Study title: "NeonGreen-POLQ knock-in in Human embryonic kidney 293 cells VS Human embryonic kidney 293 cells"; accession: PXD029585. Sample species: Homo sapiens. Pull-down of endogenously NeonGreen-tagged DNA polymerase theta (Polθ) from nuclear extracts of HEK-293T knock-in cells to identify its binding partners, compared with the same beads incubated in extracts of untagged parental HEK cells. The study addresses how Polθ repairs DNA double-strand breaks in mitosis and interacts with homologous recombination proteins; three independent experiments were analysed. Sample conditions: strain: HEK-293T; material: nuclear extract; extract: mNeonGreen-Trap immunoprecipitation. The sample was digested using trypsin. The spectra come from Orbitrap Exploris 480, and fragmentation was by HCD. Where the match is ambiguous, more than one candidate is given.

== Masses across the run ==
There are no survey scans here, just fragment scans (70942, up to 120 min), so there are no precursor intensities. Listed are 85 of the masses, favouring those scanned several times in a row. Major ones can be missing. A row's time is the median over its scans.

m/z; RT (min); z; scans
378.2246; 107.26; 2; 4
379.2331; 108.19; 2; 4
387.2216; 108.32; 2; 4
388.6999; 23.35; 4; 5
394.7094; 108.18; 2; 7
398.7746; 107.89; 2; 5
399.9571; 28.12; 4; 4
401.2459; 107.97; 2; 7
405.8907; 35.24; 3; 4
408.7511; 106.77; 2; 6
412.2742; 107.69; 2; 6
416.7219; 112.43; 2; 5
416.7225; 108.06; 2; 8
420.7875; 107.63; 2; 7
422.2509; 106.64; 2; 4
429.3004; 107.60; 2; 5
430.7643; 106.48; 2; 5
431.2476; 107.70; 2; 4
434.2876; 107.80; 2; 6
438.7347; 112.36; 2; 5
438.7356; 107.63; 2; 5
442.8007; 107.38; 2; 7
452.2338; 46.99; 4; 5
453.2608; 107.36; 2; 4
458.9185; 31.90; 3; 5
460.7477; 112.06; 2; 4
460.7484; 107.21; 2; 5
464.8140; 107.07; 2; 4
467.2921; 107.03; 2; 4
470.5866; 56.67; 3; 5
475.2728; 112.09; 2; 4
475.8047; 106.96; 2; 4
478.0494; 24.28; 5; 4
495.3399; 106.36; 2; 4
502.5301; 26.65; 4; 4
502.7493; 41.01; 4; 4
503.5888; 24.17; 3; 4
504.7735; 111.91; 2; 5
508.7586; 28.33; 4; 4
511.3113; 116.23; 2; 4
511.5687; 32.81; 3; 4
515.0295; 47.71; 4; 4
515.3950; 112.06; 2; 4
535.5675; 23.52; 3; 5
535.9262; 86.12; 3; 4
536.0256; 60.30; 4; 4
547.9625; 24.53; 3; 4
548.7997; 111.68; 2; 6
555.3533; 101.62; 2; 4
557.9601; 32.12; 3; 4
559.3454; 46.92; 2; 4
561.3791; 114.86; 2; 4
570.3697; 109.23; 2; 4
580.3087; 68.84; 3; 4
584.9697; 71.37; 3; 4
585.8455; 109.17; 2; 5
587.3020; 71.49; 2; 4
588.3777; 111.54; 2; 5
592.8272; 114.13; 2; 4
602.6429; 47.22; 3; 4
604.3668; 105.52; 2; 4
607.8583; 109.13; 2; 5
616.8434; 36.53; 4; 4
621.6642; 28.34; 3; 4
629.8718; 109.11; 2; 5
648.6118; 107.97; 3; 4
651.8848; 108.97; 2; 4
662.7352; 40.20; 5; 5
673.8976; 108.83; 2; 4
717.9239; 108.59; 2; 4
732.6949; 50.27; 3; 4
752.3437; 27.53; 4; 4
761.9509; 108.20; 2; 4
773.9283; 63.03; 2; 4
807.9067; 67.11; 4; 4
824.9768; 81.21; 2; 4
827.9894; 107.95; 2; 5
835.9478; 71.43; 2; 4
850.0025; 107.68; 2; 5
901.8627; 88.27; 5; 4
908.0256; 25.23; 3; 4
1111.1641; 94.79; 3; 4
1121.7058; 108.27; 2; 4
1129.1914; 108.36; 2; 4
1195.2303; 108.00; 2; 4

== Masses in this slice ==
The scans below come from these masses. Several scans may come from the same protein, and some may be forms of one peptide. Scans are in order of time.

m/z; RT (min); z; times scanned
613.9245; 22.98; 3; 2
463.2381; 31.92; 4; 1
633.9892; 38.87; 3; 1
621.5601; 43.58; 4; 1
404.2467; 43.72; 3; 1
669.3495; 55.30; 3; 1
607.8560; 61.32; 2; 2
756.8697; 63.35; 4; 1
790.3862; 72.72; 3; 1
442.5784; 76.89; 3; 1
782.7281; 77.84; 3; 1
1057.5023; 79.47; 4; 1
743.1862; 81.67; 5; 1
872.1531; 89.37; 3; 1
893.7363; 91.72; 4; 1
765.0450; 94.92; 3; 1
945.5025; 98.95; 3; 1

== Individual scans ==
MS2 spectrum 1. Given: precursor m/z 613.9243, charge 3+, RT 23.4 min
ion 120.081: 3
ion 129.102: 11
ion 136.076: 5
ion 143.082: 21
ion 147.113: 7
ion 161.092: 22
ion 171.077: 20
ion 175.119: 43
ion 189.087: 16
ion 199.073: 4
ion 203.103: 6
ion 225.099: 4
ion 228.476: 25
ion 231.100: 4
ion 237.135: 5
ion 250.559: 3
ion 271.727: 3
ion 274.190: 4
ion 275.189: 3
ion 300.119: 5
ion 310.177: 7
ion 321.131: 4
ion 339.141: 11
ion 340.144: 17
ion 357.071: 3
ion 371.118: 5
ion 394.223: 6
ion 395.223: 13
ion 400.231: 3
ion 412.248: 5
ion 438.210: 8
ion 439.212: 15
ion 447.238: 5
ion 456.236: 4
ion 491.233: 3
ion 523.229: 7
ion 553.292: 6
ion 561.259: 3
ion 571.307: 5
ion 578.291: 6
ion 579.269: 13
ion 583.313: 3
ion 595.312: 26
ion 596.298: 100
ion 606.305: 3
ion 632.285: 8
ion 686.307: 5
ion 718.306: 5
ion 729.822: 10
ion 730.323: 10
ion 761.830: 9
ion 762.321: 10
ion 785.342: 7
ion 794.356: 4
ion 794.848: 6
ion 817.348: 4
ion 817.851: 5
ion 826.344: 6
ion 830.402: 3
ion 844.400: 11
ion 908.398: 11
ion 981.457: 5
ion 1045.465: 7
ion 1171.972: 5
Rank 1: STESGDAFHGEQM[Oxidation]HYK
Probability correct: 99%
Could also be: -
Matched peaks: imm F 120.08 | y1-18 129.10 | imm Y 136.08 | y1 147.11 | a2 161.09 | b2-18 171.08 | b2 189.09 | b3-18 300.12 | y2 310.18 | y3 447.24 | y8-64^2+ 491.23 | y8^2+ 523.23 | y10^2+ 632.29 | y12-64^2+ 686.31 | y12^2+ 718.31 | y13-64^2+ 729.82 | y13-64^2+ isotope 730.32 | y13^2+ 761.83 | y14-18^2+ 817.35 | y14-18^2+ isotope 817.85 | y14^2+ 826.34 | y7-64 844.40 | y7 908.40 | y8-64 981.46 | y8 1045.47

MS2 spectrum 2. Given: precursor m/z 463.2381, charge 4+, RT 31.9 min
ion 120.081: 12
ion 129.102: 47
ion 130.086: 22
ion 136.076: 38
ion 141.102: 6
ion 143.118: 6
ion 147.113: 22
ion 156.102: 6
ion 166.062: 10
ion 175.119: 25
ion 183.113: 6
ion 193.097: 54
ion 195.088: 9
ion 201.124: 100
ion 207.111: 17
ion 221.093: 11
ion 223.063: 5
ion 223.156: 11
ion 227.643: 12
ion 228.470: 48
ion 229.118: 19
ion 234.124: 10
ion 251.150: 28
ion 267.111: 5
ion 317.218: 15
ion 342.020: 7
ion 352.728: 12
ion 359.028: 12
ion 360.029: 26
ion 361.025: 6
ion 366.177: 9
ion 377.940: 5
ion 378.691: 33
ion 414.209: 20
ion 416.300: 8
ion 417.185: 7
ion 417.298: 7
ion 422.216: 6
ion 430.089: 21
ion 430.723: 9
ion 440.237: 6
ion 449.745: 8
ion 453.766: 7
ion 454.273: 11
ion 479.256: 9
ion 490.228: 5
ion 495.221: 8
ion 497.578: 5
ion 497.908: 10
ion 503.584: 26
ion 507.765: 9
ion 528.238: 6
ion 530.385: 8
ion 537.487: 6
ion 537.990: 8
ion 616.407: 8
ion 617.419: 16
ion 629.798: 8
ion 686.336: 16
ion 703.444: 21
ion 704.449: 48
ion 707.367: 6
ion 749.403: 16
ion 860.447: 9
Rank 1: DILHLDEHQGTHHGLK
Probability correct: 99%
Could also be: -
Matched peaks: y1-18 129.10 | y1-17 130.09 | y1 147.11 | a2 201.12 | y4^2+ 227.64 | b2 229.12 | y3 317.22 | internal-HLD 366.18 | y13^4+ 377.94 | y8-17^2+ 430.72 | y4 454.27 | b4 479.26 | internal-HLDE 495.22 | y13^3+ 503.58 | y9^2+ 507.77 | y11^2+ 629.80 | y12^2+ 686.34 | b6 707.37 | y7 749.40 | y8-17 860.45

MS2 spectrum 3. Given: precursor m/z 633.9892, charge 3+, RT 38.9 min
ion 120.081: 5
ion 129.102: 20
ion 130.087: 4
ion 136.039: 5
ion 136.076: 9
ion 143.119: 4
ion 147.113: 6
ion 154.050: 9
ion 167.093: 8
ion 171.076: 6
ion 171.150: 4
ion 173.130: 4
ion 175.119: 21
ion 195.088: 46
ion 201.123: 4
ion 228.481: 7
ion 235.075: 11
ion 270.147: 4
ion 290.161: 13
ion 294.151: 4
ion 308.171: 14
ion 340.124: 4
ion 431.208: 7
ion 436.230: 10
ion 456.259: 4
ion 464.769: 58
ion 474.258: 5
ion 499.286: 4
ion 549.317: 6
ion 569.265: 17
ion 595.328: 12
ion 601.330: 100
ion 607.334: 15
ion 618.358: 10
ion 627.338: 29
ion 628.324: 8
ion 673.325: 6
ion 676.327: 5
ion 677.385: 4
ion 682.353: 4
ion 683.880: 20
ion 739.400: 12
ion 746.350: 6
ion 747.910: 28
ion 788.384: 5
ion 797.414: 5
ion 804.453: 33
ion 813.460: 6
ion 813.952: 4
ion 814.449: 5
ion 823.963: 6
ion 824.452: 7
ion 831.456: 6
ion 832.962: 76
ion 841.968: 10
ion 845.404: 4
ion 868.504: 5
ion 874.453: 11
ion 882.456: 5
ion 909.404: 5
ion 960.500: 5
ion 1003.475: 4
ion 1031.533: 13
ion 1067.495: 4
Rank 1: HGLQLGAQS[Phospho]PGRGTTLAR
Probability correct: 98%
Could also be: -
Matched peaks: a2 167.09 | y1 175.12 | b2 195.09 | b3-18 290.16 | b3 308.17 | b4 436.23 | y9-17^2+ 456.26 | y9^2+ 464.77 | y10-98^2+ 499.29 | b5 549.32 | parent-98^3+ 601.33 | y6 618.36 | y13-98^2+ 627.34 | y13^2+ 676.33 | y14-98^2+ 683.88 | y15-98^2+ 747.91 | y15-17^2+ 788.38 | y16-98^2+ 804.45 | y8-18 813.46 | y8-17 814.45 | y17-98^2+ 832.96 | b9-98 874.45

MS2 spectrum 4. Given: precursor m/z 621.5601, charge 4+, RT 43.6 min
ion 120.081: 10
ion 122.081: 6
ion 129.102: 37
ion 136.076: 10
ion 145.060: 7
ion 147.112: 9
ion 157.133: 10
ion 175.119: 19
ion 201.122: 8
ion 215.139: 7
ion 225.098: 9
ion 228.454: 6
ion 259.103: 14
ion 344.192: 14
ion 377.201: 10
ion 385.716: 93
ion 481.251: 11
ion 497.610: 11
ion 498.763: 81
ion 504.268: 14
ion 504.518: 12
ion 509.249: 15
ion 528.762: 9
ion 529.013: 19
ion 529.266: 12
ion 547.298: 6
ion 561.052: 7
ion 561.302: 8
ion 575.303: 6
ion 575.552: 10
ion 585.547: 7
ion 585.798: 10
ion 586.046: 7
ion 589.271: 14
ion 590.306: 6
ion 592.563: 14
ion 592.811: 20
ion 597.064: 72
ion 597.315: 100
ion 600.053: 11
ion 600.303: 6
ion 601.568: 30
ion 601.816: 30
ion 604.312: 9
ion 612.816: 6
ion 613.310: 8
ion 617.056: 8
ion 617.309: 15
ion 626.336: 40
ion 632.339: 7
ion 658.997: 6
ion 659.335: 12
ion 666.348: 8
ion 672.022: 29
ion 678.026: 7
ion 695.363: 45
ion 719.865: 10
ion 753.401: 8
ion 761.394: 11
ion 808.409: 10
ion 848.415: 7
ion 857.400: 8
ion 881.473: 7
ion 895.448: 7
Rank 1: SGGGLHSVAEGVRLS[Phospho]PEPGREGVR
Probability correct: 80%
Could also be: SGGGLHS[Phospho]VAEGVRLSPEPGREGVR (5%)
Matched peaks for the first candidate: b2 145.06 | y1 175.12 | internal-HS 225.10 | b4 259.10 | y7-17^2+ 377.20 | y7^2+ 385.72 | a6 481.25 | y9^2+ 498.76 | b6 509.25 | y22^4+ 585.55 | y22^4+ isotope 585.80 | y22^4+ 2nd isotope 586.05 | parent-98^4+ 597.06 | parent-98^4+ isotope 597.32 | b13^2+ 604.31 | parent-18^4+ 617.06 | parent-18^4+ isotope 617.31 | y18^3+ 659.00 | y18^3+ isotope 659.34 | b15-98^2+ 695.36 | y7-17 753.40 | b17-98^2+ 808.41 | b17^2+ 857.40

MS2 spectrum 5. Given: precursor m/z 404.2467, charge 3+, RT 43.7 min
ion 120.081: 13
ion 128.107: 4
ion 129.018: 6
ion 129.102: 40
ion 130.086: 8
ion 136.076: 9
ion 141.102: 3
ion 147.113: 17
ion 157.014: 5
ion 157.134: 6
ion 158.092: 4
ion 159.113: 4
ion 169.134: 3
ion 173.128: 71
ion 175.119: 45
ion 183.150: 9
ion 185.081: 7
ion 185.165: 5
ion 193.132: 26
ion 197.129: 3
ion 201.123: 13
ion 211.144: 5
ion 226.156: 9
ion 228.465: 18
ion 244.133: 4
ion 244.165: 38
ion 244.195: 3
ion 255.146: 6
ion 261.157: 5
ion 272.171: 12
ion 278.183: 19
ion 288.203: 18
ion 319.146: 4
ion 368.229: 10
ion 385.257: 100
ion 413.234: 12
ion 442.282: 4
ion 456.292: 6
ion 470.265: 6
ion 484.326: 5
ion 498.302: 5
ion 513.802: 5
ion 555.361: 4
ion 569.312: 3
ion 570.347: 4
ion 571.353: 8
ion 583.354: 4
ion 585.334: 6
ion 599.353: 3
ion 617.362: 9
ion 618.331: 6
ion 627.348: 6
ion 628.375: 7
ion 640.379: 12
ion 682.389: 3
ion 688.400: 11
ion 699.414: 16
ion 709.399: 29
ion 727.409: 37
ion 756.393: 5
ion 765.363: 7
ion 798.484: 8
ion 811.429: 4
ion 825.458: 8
Rank 1: ALRELGSVPLR
Probability correct: 99%
Could also be: -
Matched peaks: a2 157.13 | y1-17 158.09 | internal-VP-28 169.13 | y1 175.12 | internal-PL-28 183.15 | y3^2+ 193.13 | internal-VP 197.13 | internal-PL 211.14 | y2 288.20 | y3-17 368.23 | y3 385.26 | b4 470.27 | y4 484.33 | y9^2+ 513.80 | a5 555.36 | y10^2+ 570.35 | y5 571.35 | b5 583.35 | y6 628.38 | b6 640.38 | a7 699.41 | b7-18 709.40 | b7 727.41

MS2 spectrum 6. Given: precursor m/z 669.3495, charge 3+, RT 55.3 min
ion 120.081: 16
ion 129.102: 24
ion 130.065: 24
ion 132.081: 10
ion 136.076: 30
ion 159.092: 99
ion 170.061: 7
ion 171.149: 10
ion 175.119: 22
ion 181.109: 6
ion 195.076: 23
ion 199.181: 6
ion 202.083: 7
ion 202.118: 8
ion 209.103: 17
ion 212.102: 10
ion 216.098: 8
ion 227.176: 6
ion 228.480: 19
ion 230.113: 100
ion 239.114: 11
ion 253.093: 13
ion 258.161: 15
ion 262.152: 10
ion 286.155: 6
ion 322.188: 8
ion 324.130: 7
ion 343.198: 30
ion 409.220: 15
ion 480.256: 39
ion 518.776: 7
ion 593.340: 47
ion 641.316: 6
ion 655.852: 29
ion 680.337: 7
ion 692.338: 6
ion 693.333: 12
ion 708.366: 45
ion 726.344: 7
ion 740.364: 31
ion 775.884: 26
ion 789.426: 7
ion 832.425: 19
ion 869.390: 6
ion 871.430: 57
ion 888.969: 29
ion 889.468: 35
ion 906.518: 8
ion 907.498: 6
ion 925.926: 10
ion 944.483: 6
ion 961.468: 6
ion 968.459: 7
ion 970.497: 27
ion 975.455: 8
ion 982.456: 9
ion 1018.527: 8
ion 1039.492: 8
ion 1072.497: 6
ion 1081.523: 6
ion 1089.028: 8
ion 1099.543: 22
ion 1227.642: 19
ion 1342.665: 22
Rank 1: TQLIAHDKEVYDIAFSR
Probability correct: 99%
Could also be: -
Matched peaks: imm F 120.08 | imm Y 136.08 | y1 175.12 | internal-AH-28 181.11 | internal-LI-28 199.18 | a2 202.12 | internal-AH 209.10 | b2-18 212.10 | internal-LI 227.18 | b2 230.11 | internal-HD 253.09 | y2 262.15 | internal-IAH 322.19 | internal-AHD 324.13 | b3 343.20 | y3 409.22 | y4 480.26 | b9^2+ 518.78 | y5 593.34 | y6 708.37 | y12^2+ 740.36 | y13^2+ 775.88 | y14^2+ 832.43 | y7 871.43 | y15^2+ 888.97 | y15^2+ isotope 889.47 | b8 907.50 | y16-17^2+ 944.48 | y8 970.50 | b9-18 1018.53 | y9-18 1081.52 | y9 1099.54 | y10 1227.64 | y11 1342.67

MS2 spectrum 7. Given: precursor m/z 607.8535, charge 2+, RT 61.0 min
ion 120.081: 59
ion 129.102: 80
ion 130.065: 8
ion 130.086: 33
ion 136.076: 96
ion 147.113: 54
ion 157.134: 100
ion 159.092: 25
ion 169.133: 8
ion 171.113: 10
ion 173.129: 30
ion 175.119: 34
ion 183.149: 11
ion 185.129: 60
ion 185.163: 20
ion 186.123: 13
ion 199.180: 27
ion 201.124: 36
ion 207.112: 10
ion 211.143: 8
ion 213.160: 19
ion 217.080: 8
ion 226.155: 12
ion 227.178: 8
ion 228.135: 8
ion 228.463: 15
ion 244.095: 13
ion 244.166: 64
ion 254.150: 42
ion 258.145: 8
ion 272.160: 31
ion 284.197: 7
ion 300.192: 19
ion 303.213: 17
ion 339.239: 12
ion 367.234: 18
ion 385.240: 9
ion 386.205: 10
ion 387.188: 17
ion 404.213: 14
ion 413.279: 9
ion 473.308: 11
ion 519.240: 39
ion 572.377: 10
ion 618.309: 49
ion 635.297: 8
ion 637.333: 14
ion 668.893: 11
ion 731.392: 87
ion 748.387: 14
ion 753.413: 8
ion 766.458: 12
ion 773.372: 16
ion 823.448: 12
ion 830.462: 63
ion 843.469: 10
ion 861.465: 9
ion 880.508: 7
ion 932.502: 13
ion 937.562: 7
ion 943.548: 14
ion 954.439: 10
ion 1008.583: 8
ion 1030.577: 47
Rank 1: ALSLVIVDQEK
Probability correct: 99%
Could also be: -
Matched peaks: y1-18 129.10 | y1-17 130.09 | y1 147.11 | a2 157.13 | internal-LS-28 173.13 | b2 185.13 | internal-LV-28 185.16 | internal-LS 201.12 | internal-LV 213.16 | a3 244.17 | b3-18 254.15 | y2-18 258.15 | b3 272.16 | internal-SLV 300.19 | b4-18 367.23 | b4 385.24 | y3-18 386.21 | y3-17 387.19 | y3 404.21 | internal-LSLV 413.28 | y4 519.24 | y5 618.31 | y6 731.39 | y7 830.46 | y8 943.55 | y9 1030.58
Apparently also in the isolation window: IAVAILEETTR (2+, m/z 608.35): y1 175.12 | b3 284.20 | y5 635.30 | y6 748.39 | y7 861.47 | y8 932.50

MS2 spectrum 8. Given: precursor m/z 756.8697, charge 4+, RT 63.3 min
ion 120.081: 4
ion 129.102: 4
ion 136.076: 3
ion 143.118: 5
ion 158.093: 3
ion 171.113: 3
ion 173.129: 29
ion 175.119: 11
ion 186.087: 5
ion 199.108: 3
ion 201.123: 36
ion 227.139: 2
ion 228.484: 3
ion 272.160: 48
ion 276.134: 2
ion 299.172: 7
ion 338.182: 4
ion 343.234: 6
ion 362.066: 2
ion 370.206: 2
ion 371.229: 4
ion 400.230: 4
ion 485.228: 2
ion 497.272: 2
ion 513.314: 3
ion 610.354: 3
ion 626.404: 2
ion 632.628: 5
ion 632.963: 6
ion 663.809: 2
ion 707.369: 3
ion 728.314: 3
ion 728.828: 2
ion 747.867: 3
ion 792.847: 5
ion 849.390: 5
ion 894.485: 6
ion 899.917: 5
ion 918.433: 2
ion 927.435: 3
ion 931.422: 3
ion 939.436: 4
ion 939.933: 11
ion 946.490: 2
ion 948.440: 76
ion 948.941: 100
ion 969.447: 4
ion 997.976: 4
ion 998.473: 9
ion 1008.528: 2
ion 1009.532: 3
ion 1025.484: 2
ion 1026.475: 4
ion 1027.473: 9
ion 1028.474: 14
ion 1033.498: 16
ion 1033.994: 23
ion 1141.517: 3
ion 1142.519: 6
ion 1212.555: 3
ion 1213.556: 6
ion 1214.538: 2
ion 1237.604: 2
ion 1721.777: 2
Rank 1: CAMCDTVFTHKPLLSSHFDQHLLPQR
Probability correct: 60%
Could also be: -
Matched peaks: imm F 120.08 | y1-17 158.09 | y1 175.12 | y3 400.23 | y4 513.31 | y5 626.40 | y15^2+ 894.49 | b17-18^2+ 927.44

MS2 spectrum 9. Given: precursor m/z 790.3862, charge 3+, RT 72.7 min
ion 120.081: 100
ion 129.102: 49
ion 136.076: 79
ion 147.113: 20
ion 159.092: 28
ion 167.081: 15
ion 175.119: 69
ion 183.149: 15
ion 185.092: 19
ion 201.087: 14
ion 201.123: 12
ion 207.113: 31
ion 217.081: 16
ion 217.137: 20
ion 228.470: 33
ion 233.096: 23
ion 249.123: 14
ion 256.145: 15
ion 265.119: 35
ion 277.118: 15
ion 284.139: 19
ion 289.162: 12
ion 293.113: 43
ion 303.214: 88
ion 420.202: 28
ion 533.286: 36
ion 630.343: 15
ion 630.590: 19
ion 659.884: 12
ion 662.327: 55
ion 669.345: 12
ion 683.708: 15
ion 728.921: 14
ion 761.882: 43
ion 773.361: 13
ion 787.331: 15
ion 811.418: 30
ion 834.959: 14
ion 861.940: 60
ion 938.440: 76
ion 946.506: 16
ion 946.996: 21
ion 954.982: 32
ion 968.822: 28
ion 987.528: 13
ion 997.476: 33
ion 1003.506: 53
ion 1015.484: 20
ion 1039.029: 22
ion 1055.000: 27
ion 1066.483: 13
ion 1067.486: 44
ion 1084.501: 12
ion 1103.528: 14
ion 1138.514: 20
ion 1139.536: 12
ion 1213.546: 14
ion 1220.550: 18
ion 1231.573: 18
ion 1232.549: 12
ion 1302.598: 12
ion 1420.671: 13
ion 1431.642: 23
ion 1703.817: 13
Rank 1: YEAPWTVYAMNWSVRPDKR
Probability correct: 99%
Could also be: -
Matched peaks: imm Y 136.08 | imm W 159.09 | y1 175.12 | a2 265.12 | b2 293.11 | y2 303.21 | y16^3+ 669.35 | y12^2+ 761.88 | y13^2+ 811.42 | y14^2+ 861.94 | y15^2+ 954.98 | y16^2+ 1003.51 | y17^2+ 1039.03
Apparently also in the isolation window: EMDTARTPLSEAEFEEIMNR (3+, m/z 790.37): y2 289.16 | y3 420.20 | y4 533.29 | y5 662.33 | y7 938.44 | b9 1015.48 | y8 1067.49 | y9 1138.51 | b12 1302.60 | b13 1431.64

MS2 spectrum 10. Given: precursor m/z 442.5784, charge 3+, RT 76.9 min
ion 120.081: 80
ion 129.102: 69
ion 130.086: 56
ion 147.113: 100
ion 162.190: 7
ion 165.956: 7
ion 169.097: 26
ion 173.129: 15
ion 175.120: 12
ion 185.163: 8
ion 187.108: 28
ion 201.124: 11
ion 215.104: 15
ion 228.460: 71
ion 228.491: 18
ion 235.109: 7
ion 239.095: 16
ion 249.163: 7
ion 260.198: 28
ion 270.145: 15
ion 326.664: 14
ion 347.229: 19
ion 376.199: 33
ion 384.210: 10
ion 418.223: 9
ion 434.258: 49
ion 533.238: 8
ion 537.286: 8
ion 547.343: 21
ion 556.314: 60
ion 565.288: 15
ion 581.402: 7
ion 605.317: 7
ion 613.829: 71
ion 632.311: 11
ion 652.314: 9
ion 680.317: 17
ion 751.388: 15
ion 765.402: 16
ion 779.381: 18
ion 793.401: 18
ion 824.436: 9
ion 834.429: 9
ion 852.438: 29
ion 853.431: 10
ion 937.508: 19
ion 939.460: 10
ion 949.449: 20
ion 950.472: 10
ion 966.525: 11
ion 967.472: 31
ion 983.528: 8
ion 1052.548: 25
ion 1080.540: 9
Rank 1: VDFRNFLSSLK
Probability correct: 99%
Could also be: -
Matched peaks: imm F 120.08 | y1-18 129.10 | y1-17 130.09 | y1 147.11 | internal-LS-28 173.13 | a2 187.11 | internal-LS 201.12 | b2 215.10 | y2 260.20 | y3 347.23 | y4 434.26 | y5 547.34 | y9^2+ 556.31 | internal-FRNF 565.29 | y10-17^2+ 605.32 | y10^2+ 613.83 | b5 632.31 | a6 751.39 | b6 779.38

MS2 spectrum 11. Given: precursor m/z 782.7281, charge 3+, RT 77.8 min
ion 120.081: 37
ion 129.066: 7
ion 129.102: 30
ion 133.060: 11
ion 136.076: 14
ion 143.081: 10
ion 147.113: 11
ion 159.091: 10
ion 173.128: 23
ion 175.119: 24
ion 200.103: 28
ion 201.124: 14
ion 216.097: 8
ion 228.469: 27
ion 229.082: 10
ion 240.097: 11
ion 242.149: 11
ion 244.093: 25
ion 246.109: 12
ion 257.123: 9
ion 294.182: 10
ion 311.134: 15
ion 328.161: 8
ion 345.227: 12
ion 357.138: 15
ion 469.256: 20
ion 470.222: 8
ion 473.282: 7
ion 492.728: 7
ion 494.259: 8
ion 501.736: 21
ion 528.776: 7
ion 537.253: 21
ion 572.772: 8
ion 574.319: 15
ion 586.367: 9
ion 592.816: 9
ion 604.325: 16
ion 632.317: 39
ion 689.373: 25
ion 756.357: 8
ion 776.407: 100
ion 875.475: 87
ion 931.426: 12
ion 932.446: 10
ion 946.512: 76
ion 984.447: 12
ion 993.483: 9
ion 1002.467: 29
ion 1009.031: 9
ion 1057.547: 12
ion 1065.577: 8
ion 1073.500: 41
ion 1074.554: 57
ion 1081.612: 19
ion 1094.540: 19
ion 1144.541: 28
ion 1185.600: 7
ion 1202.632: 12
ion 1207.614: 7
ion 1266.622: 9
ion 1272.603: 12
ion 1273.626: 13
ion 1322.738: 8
Rank 1: AFLHYPDSAAAQQAVSCLQGLR
Probability correct: 99%
Could also be: -
Matched peaks: imm F 120.08 | imm Y 136.08 | internal-AA 143.08 | y1 175.12 | internal-AQ 200.10 | internal-LQ 242.15 | internal-QQ 257.12 | internal-AQQ 328.16 | y3 345.23 | b4 469.26 | y4 473.28 | b9-18^2+ 492.73 | b9^2+ 501.74 | b10^2+ 537.25 | b11^2+ 572.77 | y5 586.37 | y11-18^2+ 592.82 | a5 604.33 | b5 632.32 | y6 689.37 | y7 776.41 | y8 875.48 | b8 931.43 | y9 946.51 | b9-18 984.45 | b9 1002.47 | y10-17 1057.55 | b10 1073.50 | b11 1144.54 | y11-17 1185.60 | y11 1202.63 | b12 1272.60

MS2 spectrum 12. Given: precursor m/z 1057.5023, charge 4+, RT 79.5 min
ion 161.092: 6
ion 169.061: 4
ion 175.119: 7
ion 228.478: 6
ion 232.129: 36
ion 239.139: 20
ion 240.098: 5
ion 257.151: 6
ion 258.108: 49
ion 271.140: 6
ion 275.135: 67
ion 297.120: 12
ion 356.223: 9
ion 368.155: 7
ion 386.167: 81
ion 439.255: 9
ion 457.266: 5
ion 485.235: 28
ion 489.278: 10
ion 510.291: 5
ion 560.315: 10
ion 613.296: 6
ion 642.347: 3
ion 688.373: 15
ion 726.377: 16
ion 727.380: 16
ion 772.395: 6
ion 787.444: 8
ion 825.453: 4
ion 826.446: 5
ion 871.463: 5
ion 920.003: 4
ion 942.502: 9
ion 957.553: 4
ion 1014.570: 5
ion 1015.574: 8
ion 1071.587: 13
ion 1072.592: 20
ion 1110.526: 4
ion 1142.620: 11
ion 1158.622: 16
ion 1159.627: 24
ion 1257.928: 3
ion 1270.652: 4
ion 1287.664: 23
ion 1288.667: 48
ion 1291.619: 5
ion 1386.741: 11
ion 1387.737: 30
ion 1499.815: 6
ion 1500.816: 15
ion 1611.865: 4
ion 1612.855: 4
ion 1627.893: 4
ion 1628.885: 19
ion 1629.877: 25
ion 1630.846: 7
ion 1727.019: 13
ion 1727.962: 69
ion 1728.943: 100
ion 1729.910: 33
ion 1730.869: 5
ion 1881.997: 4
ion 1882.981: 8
Rank 1: [Acetyl]-TLVTAGGAWTGPGCWHEVKDEESSSEQSISIAVSHVNTSK
Probability correct: 60%
Could also be: -
Matched peaks: b2-18 239.14 | b2 257.15 | b3 356.22 | b4-18 439.26 | b4 457.27 | b5-18 510.29 | b7 642.35 | y14-17^2+ 727.38 | y7 772.40 | y8 871.46 | y9 942.50 | b21-18^2+ 1110.53 | y11 1142.62

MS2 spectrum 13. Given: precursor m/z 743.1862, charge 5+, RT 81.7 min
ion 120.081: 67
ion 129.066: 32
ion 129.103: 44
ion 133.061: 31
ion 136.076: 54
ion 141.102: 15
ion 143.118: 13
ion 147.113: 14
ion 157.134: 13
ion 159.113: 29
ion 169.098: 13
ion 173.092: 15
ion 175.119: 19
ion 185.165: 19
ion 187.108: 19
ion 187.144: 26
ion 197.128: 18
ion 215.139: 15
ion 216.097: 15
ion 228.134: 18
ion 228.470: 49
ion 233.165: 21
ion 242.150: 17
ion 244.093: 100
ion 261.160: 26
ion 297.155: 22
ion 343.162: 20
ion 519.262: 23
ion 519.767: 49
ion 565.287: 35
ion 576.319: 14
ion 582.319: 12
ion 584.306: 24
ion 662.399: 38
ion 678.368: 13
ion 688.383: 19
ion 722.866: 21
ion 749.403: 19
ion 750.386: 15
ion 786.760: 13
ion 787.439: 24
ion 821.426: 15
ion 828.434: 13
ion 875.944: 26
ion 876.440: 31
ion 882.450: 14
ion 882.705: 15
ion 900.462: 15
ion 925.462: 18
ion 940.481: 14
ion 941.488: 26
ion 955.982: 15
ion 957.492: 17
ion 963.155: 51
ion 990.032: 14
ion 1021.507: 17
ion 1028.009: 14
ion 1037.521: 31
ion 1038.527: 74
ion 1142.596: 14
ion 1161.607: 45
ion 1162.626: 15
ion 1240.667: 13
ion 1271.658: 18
Rank 1: AGLPAQTALPCDICGPILKDILHLDEHQGTHHGLK
Probability correct: 60%
Could also be: -
Matched peaks: b2 129.07 | y1-18 129.10 | y1 147.11 | y3^2+ 159.11 | b3 242.15 | y7 749.40 | y21^3+ 786.76 | y16^2+ 925.46

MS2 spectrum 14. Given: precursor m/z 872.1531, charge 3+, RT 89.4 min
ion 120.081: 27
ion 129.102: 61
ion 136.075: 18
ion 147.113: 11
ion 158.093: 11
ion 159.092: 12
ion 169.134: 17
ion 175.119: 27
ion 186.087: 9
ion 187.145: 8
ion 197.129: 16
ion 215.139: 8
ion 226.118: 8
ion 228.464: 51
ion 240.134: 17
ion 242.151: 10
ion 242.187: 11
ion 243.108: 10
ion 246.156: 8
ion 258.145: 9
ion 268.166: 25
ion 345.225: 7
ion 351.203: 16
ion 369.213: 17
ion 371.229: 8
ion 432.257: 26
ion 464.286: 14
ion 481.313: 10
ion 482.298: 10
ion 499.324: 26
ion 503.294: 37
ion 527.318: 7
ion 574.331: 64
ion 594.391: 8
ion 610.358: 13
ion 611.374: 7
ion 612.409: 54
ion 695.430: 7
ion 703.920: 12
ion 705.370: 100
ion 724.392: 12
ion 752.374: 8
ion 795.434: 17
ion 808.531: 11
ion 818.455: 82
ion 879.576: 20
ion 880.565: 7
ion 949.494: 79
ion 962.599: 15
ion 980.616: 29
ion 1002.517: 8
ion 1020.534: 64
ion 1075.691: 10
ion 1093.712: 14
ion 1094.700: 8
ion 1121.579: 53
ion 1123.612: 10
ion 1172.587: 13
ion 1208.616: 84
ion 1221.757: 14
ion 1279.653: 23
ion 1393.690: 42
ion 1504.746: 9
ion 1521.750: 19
Rank 1: LKGTVLPVATIQNASTAMLMAASVAR
Probability correct: 98%
Could also be: -
Matched peaks: y1-17 158.09 | internal-PV-28 169.13 | y1 175.12 | internal-NA 186.09 | internal-TI-28 187.15 | internal-PV 197.13 | internal-TI 215.14 | internal-GTV-18 240.13 | internal-IQ 242.15 | b2 242.19 | internal-QN 243.11 | y2 246.16 | internal-GTV 258.15 | internal-PVA 268.17 | y3 345.23 | internal-PVAT 369.21 | internal-GTVL 371.23 | y4 432.26 | b5-18 481.31 | b5-17 482.30 | b5 499.32 | y5 503.29 | y6 574.33 | b6-18 594.39 | internal-PVATIQ 610.36 | b12^2+ 611.37 | b6 612.41 | b14^2+ 703.92 | y7 705.37 | y15-18^2+ 752.37 | b8 808.53 | y8 818.46 | b9 879.58 | y9 949.49 | b10-18 962.60 | b10 980.62 | y10-18 1002.52 | y10 1020.53 | b11-18 1075.69 | b11 1093.71 | y11 1121.58 | y12 1208.62 | b12 1221.76 | y13 1279.65 | y14 1393.69 | y15 1521.75

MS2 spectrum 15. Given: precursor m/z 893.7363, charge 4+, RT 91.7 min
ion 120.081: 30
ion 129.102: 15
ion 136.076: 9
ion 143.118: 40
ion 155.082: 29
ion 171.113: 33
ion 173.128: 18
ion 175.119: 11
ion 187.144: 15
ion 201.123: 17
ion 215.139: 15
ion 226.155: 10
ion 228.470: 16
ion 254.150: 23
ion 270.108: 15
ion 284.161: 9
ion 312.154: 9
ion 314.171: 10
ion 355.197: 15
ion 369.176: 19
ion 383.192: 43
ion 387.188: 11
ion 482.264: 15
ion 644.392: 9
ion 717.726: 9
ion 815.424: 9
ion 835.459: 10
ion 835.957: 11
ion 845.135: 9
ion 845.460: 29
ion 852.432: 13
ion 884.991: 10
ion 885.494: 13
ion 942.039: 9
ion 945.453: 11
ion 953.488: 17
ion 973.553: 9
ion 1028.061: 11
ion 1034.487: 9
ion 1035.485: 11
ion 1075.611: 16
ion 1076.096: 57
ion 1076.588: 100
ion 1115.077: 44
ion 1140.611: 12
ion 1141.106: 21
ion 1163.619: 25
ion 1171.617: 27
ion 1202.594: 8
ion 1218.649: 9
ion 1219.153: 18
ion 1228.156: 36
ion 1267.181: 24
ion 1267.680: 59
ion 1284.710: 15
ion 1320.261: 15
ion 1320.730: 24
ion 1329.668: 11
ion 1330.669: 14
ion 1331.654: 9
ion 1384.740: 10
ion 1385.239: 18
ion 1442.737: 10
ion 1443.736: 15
Rank 1: [Gln->pyro-Glu]-QHAGLLPESLIWAYIVQLSSALRTIHTAGLACR
Probability correct: 45%
Could also be: -
Matched peaks: imm Y 136.08 | y1 175.12 | y16^2+ 835.46 | y16^2+ isotope 835.96

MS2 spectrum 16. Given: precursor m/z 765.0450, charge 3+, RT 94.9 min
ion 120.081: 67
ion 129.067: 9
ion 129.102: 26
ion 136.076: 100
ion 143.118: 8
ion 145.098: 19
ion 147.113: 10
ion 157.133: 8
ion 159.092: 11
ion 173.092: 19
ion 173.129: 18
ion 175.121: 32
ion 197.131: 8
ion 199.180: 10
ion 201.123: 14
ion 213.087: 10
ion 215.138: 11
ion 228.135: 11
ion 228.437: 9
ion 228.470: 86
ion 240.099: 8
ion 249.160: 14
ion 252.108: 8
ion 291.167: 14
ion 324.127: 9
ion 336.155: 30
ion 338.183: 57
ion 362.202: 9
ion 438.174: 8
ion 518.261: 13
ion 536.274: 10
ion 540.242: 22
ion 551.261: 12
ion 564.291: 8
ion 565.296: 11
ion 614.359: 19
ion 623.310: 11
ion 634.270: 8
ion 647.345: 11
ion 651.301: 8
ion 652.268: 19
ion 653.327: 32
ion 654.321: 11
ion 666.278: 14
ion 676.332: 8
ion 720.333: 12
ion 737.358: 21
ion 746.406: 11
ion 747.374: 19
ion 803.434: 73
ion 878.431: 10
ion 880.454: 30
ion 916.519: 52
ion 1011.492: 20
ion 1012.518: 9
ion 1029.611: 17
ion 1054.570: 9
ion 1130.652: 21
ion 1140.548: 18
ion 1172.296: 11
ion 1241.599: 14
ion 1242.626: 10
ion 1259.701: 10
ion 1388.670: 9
Rank 1: TAYISIQQFTEMNLLSDYR
Probability correct: 99%
Could also be: -
Matched peaks: imm F 120.08 | imm Y 136.08 | a2 145.10 | b2 173.09 | y1 175.12 | b3 336.16 | y2 338.18 | b5-18 518.26 | b5 536.27 | y4 540.24 | y5 653.33 | y7 880.45 | y8 1011.49 | y9 1140.55 | y10 1241.60 | y11 1388.67

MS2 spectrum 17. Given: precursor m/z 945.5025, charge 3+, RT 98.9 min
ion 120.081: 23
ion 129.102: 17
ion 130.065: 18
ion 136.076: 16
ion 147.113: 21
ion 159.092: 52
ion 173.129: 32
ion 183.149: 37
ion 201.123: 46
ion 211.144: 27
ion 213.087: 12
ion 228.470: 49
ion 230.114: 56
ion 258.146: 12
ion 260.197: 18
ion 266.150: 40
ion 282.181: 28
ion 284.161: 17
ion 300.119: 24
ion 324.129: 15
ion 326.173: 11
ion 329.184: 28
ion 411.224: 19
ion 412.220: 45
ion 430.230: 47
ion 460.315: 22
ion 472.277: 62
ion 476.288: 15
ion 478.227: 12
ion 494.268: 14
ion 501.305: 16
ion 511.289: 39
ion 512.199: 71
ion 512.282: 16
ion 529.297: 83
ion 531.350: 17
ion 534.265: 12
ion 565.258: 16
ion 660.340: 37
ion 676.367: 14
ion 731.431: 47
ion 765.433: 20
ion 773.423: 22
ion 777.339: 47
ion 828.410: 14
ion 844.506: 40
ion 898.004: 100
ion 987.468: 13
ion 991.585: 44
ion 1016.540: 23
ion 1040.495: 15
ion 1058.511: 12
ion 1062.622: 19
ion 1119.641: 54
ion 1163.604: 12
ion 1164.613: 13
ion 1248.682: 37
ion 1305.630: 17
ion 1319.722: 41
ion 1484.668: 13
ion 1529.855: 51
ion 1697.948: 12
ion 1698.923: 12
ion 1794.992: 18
Rank 1: TVTQVPSDPDPPAPLAEGAFLAEASLLK
Probability correct: 99%
Could also be: -
Matched peaks: imm F 120.08 | y1-18 129.10 | y1 147.11 | a2 173.13 | internal-PL-28 183.15 | b2 201.12 | internal-PL 211.14 | internal-DP 213.09 | internal-TQ 230.11 | y2 260.20 | internal-PPA 266.15 | internal-APL 282.18 | b3-18 284.16 | internal-PSD 300.12 | internal-VTQ 329.18 | internal-PLAE 411.22 | b4-18 412.22 | b4 430.23 | y4 460.32 | internal-PPAPL 476.29 | internal-PDPPA 478.23 | a5 501.31 | b5-18 511.29 | internal-PSDPD 512.20 | b5 529.30 | y5 531.35 | y7 731.43 | y15^2+ 765.43 | b8 828.41 | y8 844.51 | y18^2+ 898.00 | y9 991.59 | b10 1040.50 | y10 1062.62 | y11 1119.64 | y12 1248.68 | b13 1305.63 | y13 1319.72 | y15 1529.86 | y17 1697.95 | y18 1794.99
Apparently also in the isolation window: AHDPLYGSWQGGVDWFATAIGMPVEK (3+, m/z 944.79): b3 324.13 | y4 472.28 | b5 534.27 | y6 660.34 | y7 773.42 | y10 1016.54

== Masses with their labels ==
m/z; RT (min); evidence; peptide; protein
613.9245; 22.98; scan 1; STESGDAFHGEQM[Oxidation]HYK; ZNF134
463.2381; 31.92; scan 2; DILHLDEHQGTHHGLK; ZNF134
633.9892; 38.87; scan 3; HGLQLGAQS[Phospho]PGRGTTLAR; ZNF687
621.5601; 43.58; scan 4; SGGGLHSVAEGVRLS[Phospho]PEPGREGVR (site uncertain); ZNHIT6
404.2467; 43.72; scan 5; ALRELGSVPLR; MTHFSD
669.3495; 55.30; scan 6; TQLIAHDKEVYDIAFSR; DCAF7
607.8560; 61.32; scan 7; ALSLVIVDQEK; EME1
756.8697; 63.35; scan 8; CAMCDTVFTHKPLLSSHFDQHLLPQR (uncertain); ZNF687, if the peptide is right
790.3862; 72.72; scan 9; YEAPWTVYAMNWSVRPDKR; DCAF7
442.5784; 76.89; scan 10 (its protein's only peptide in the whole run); VDFRNFLSSLK; C18orf21 (rests on one peptide)
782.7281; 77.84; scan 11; AFLHYPDSAAAQQAVSCLQGLR; MTHFSD
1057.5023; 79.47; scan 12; [Acetyl]-TLVTAGGAWTGPGCWHEVKDEESSSEQSISIAVSHVNTSK (uncertain); ZNF134, if the peptide is right
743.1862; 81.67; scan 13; AGLPAQTALPCDICGPILKDILHLDEHQGTHHGLK (uncertain); ZNF134, if the peptide is right
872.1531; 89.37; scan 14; LKGTVLPVATIQNASTAMLMAASVAR; ZNF687
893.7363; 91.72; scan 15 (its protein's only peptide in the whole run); [Gln->pyro-Glu]-QHAGLLPESLIWAYIVQLSSALRTIHTAGLACR (only a guess); PAN3, if the peptide is right (rests on one peptide)
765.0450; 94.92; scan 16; TAYISIQQFTEMNLLSDYR; ZNHIT6
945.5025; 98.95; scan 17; TVTQVPSDPDPPAPLAEGAFLAEASLLK; ZNF687

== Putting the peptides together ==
- Scans 1 and 2: 2 peptides of Zinc finger protein 134 (ZNF134, P52741). These scans cover residues 61-76 and 162-177 of its 427 residues. Scans 12 and 13 may belong here too.
- Scans 3, 14 and 17: 3 peptides of Zinc finger protein 687 (ZNF687, Q8N1G0). These scans cover residues 345-372, 396-421 and 1049-1066 of its 1237 residues. Scan 8 may belong here too.
- Scans 4 and 16: 2 peptides of Box C/D snoRNA protein 1 (ZNHIT6, Q9NWK9). These scans cover residues 11-34 and 261-279 of its 470 residues.
- Scans 5 and 11: 2 peptides of Methenyltetrahydrofolate synthase domain-containing protein (MTHFSD, Q2M296). These scans cover residues 325-335 and 345-366 of its 383 residues.
- Scans 6 and 9: 2 peptides of DDB1- and CUL4-associated factor 7 (DCAF7, P61962). These scans cover residues 13-31 and 168-184 of its 342 residues.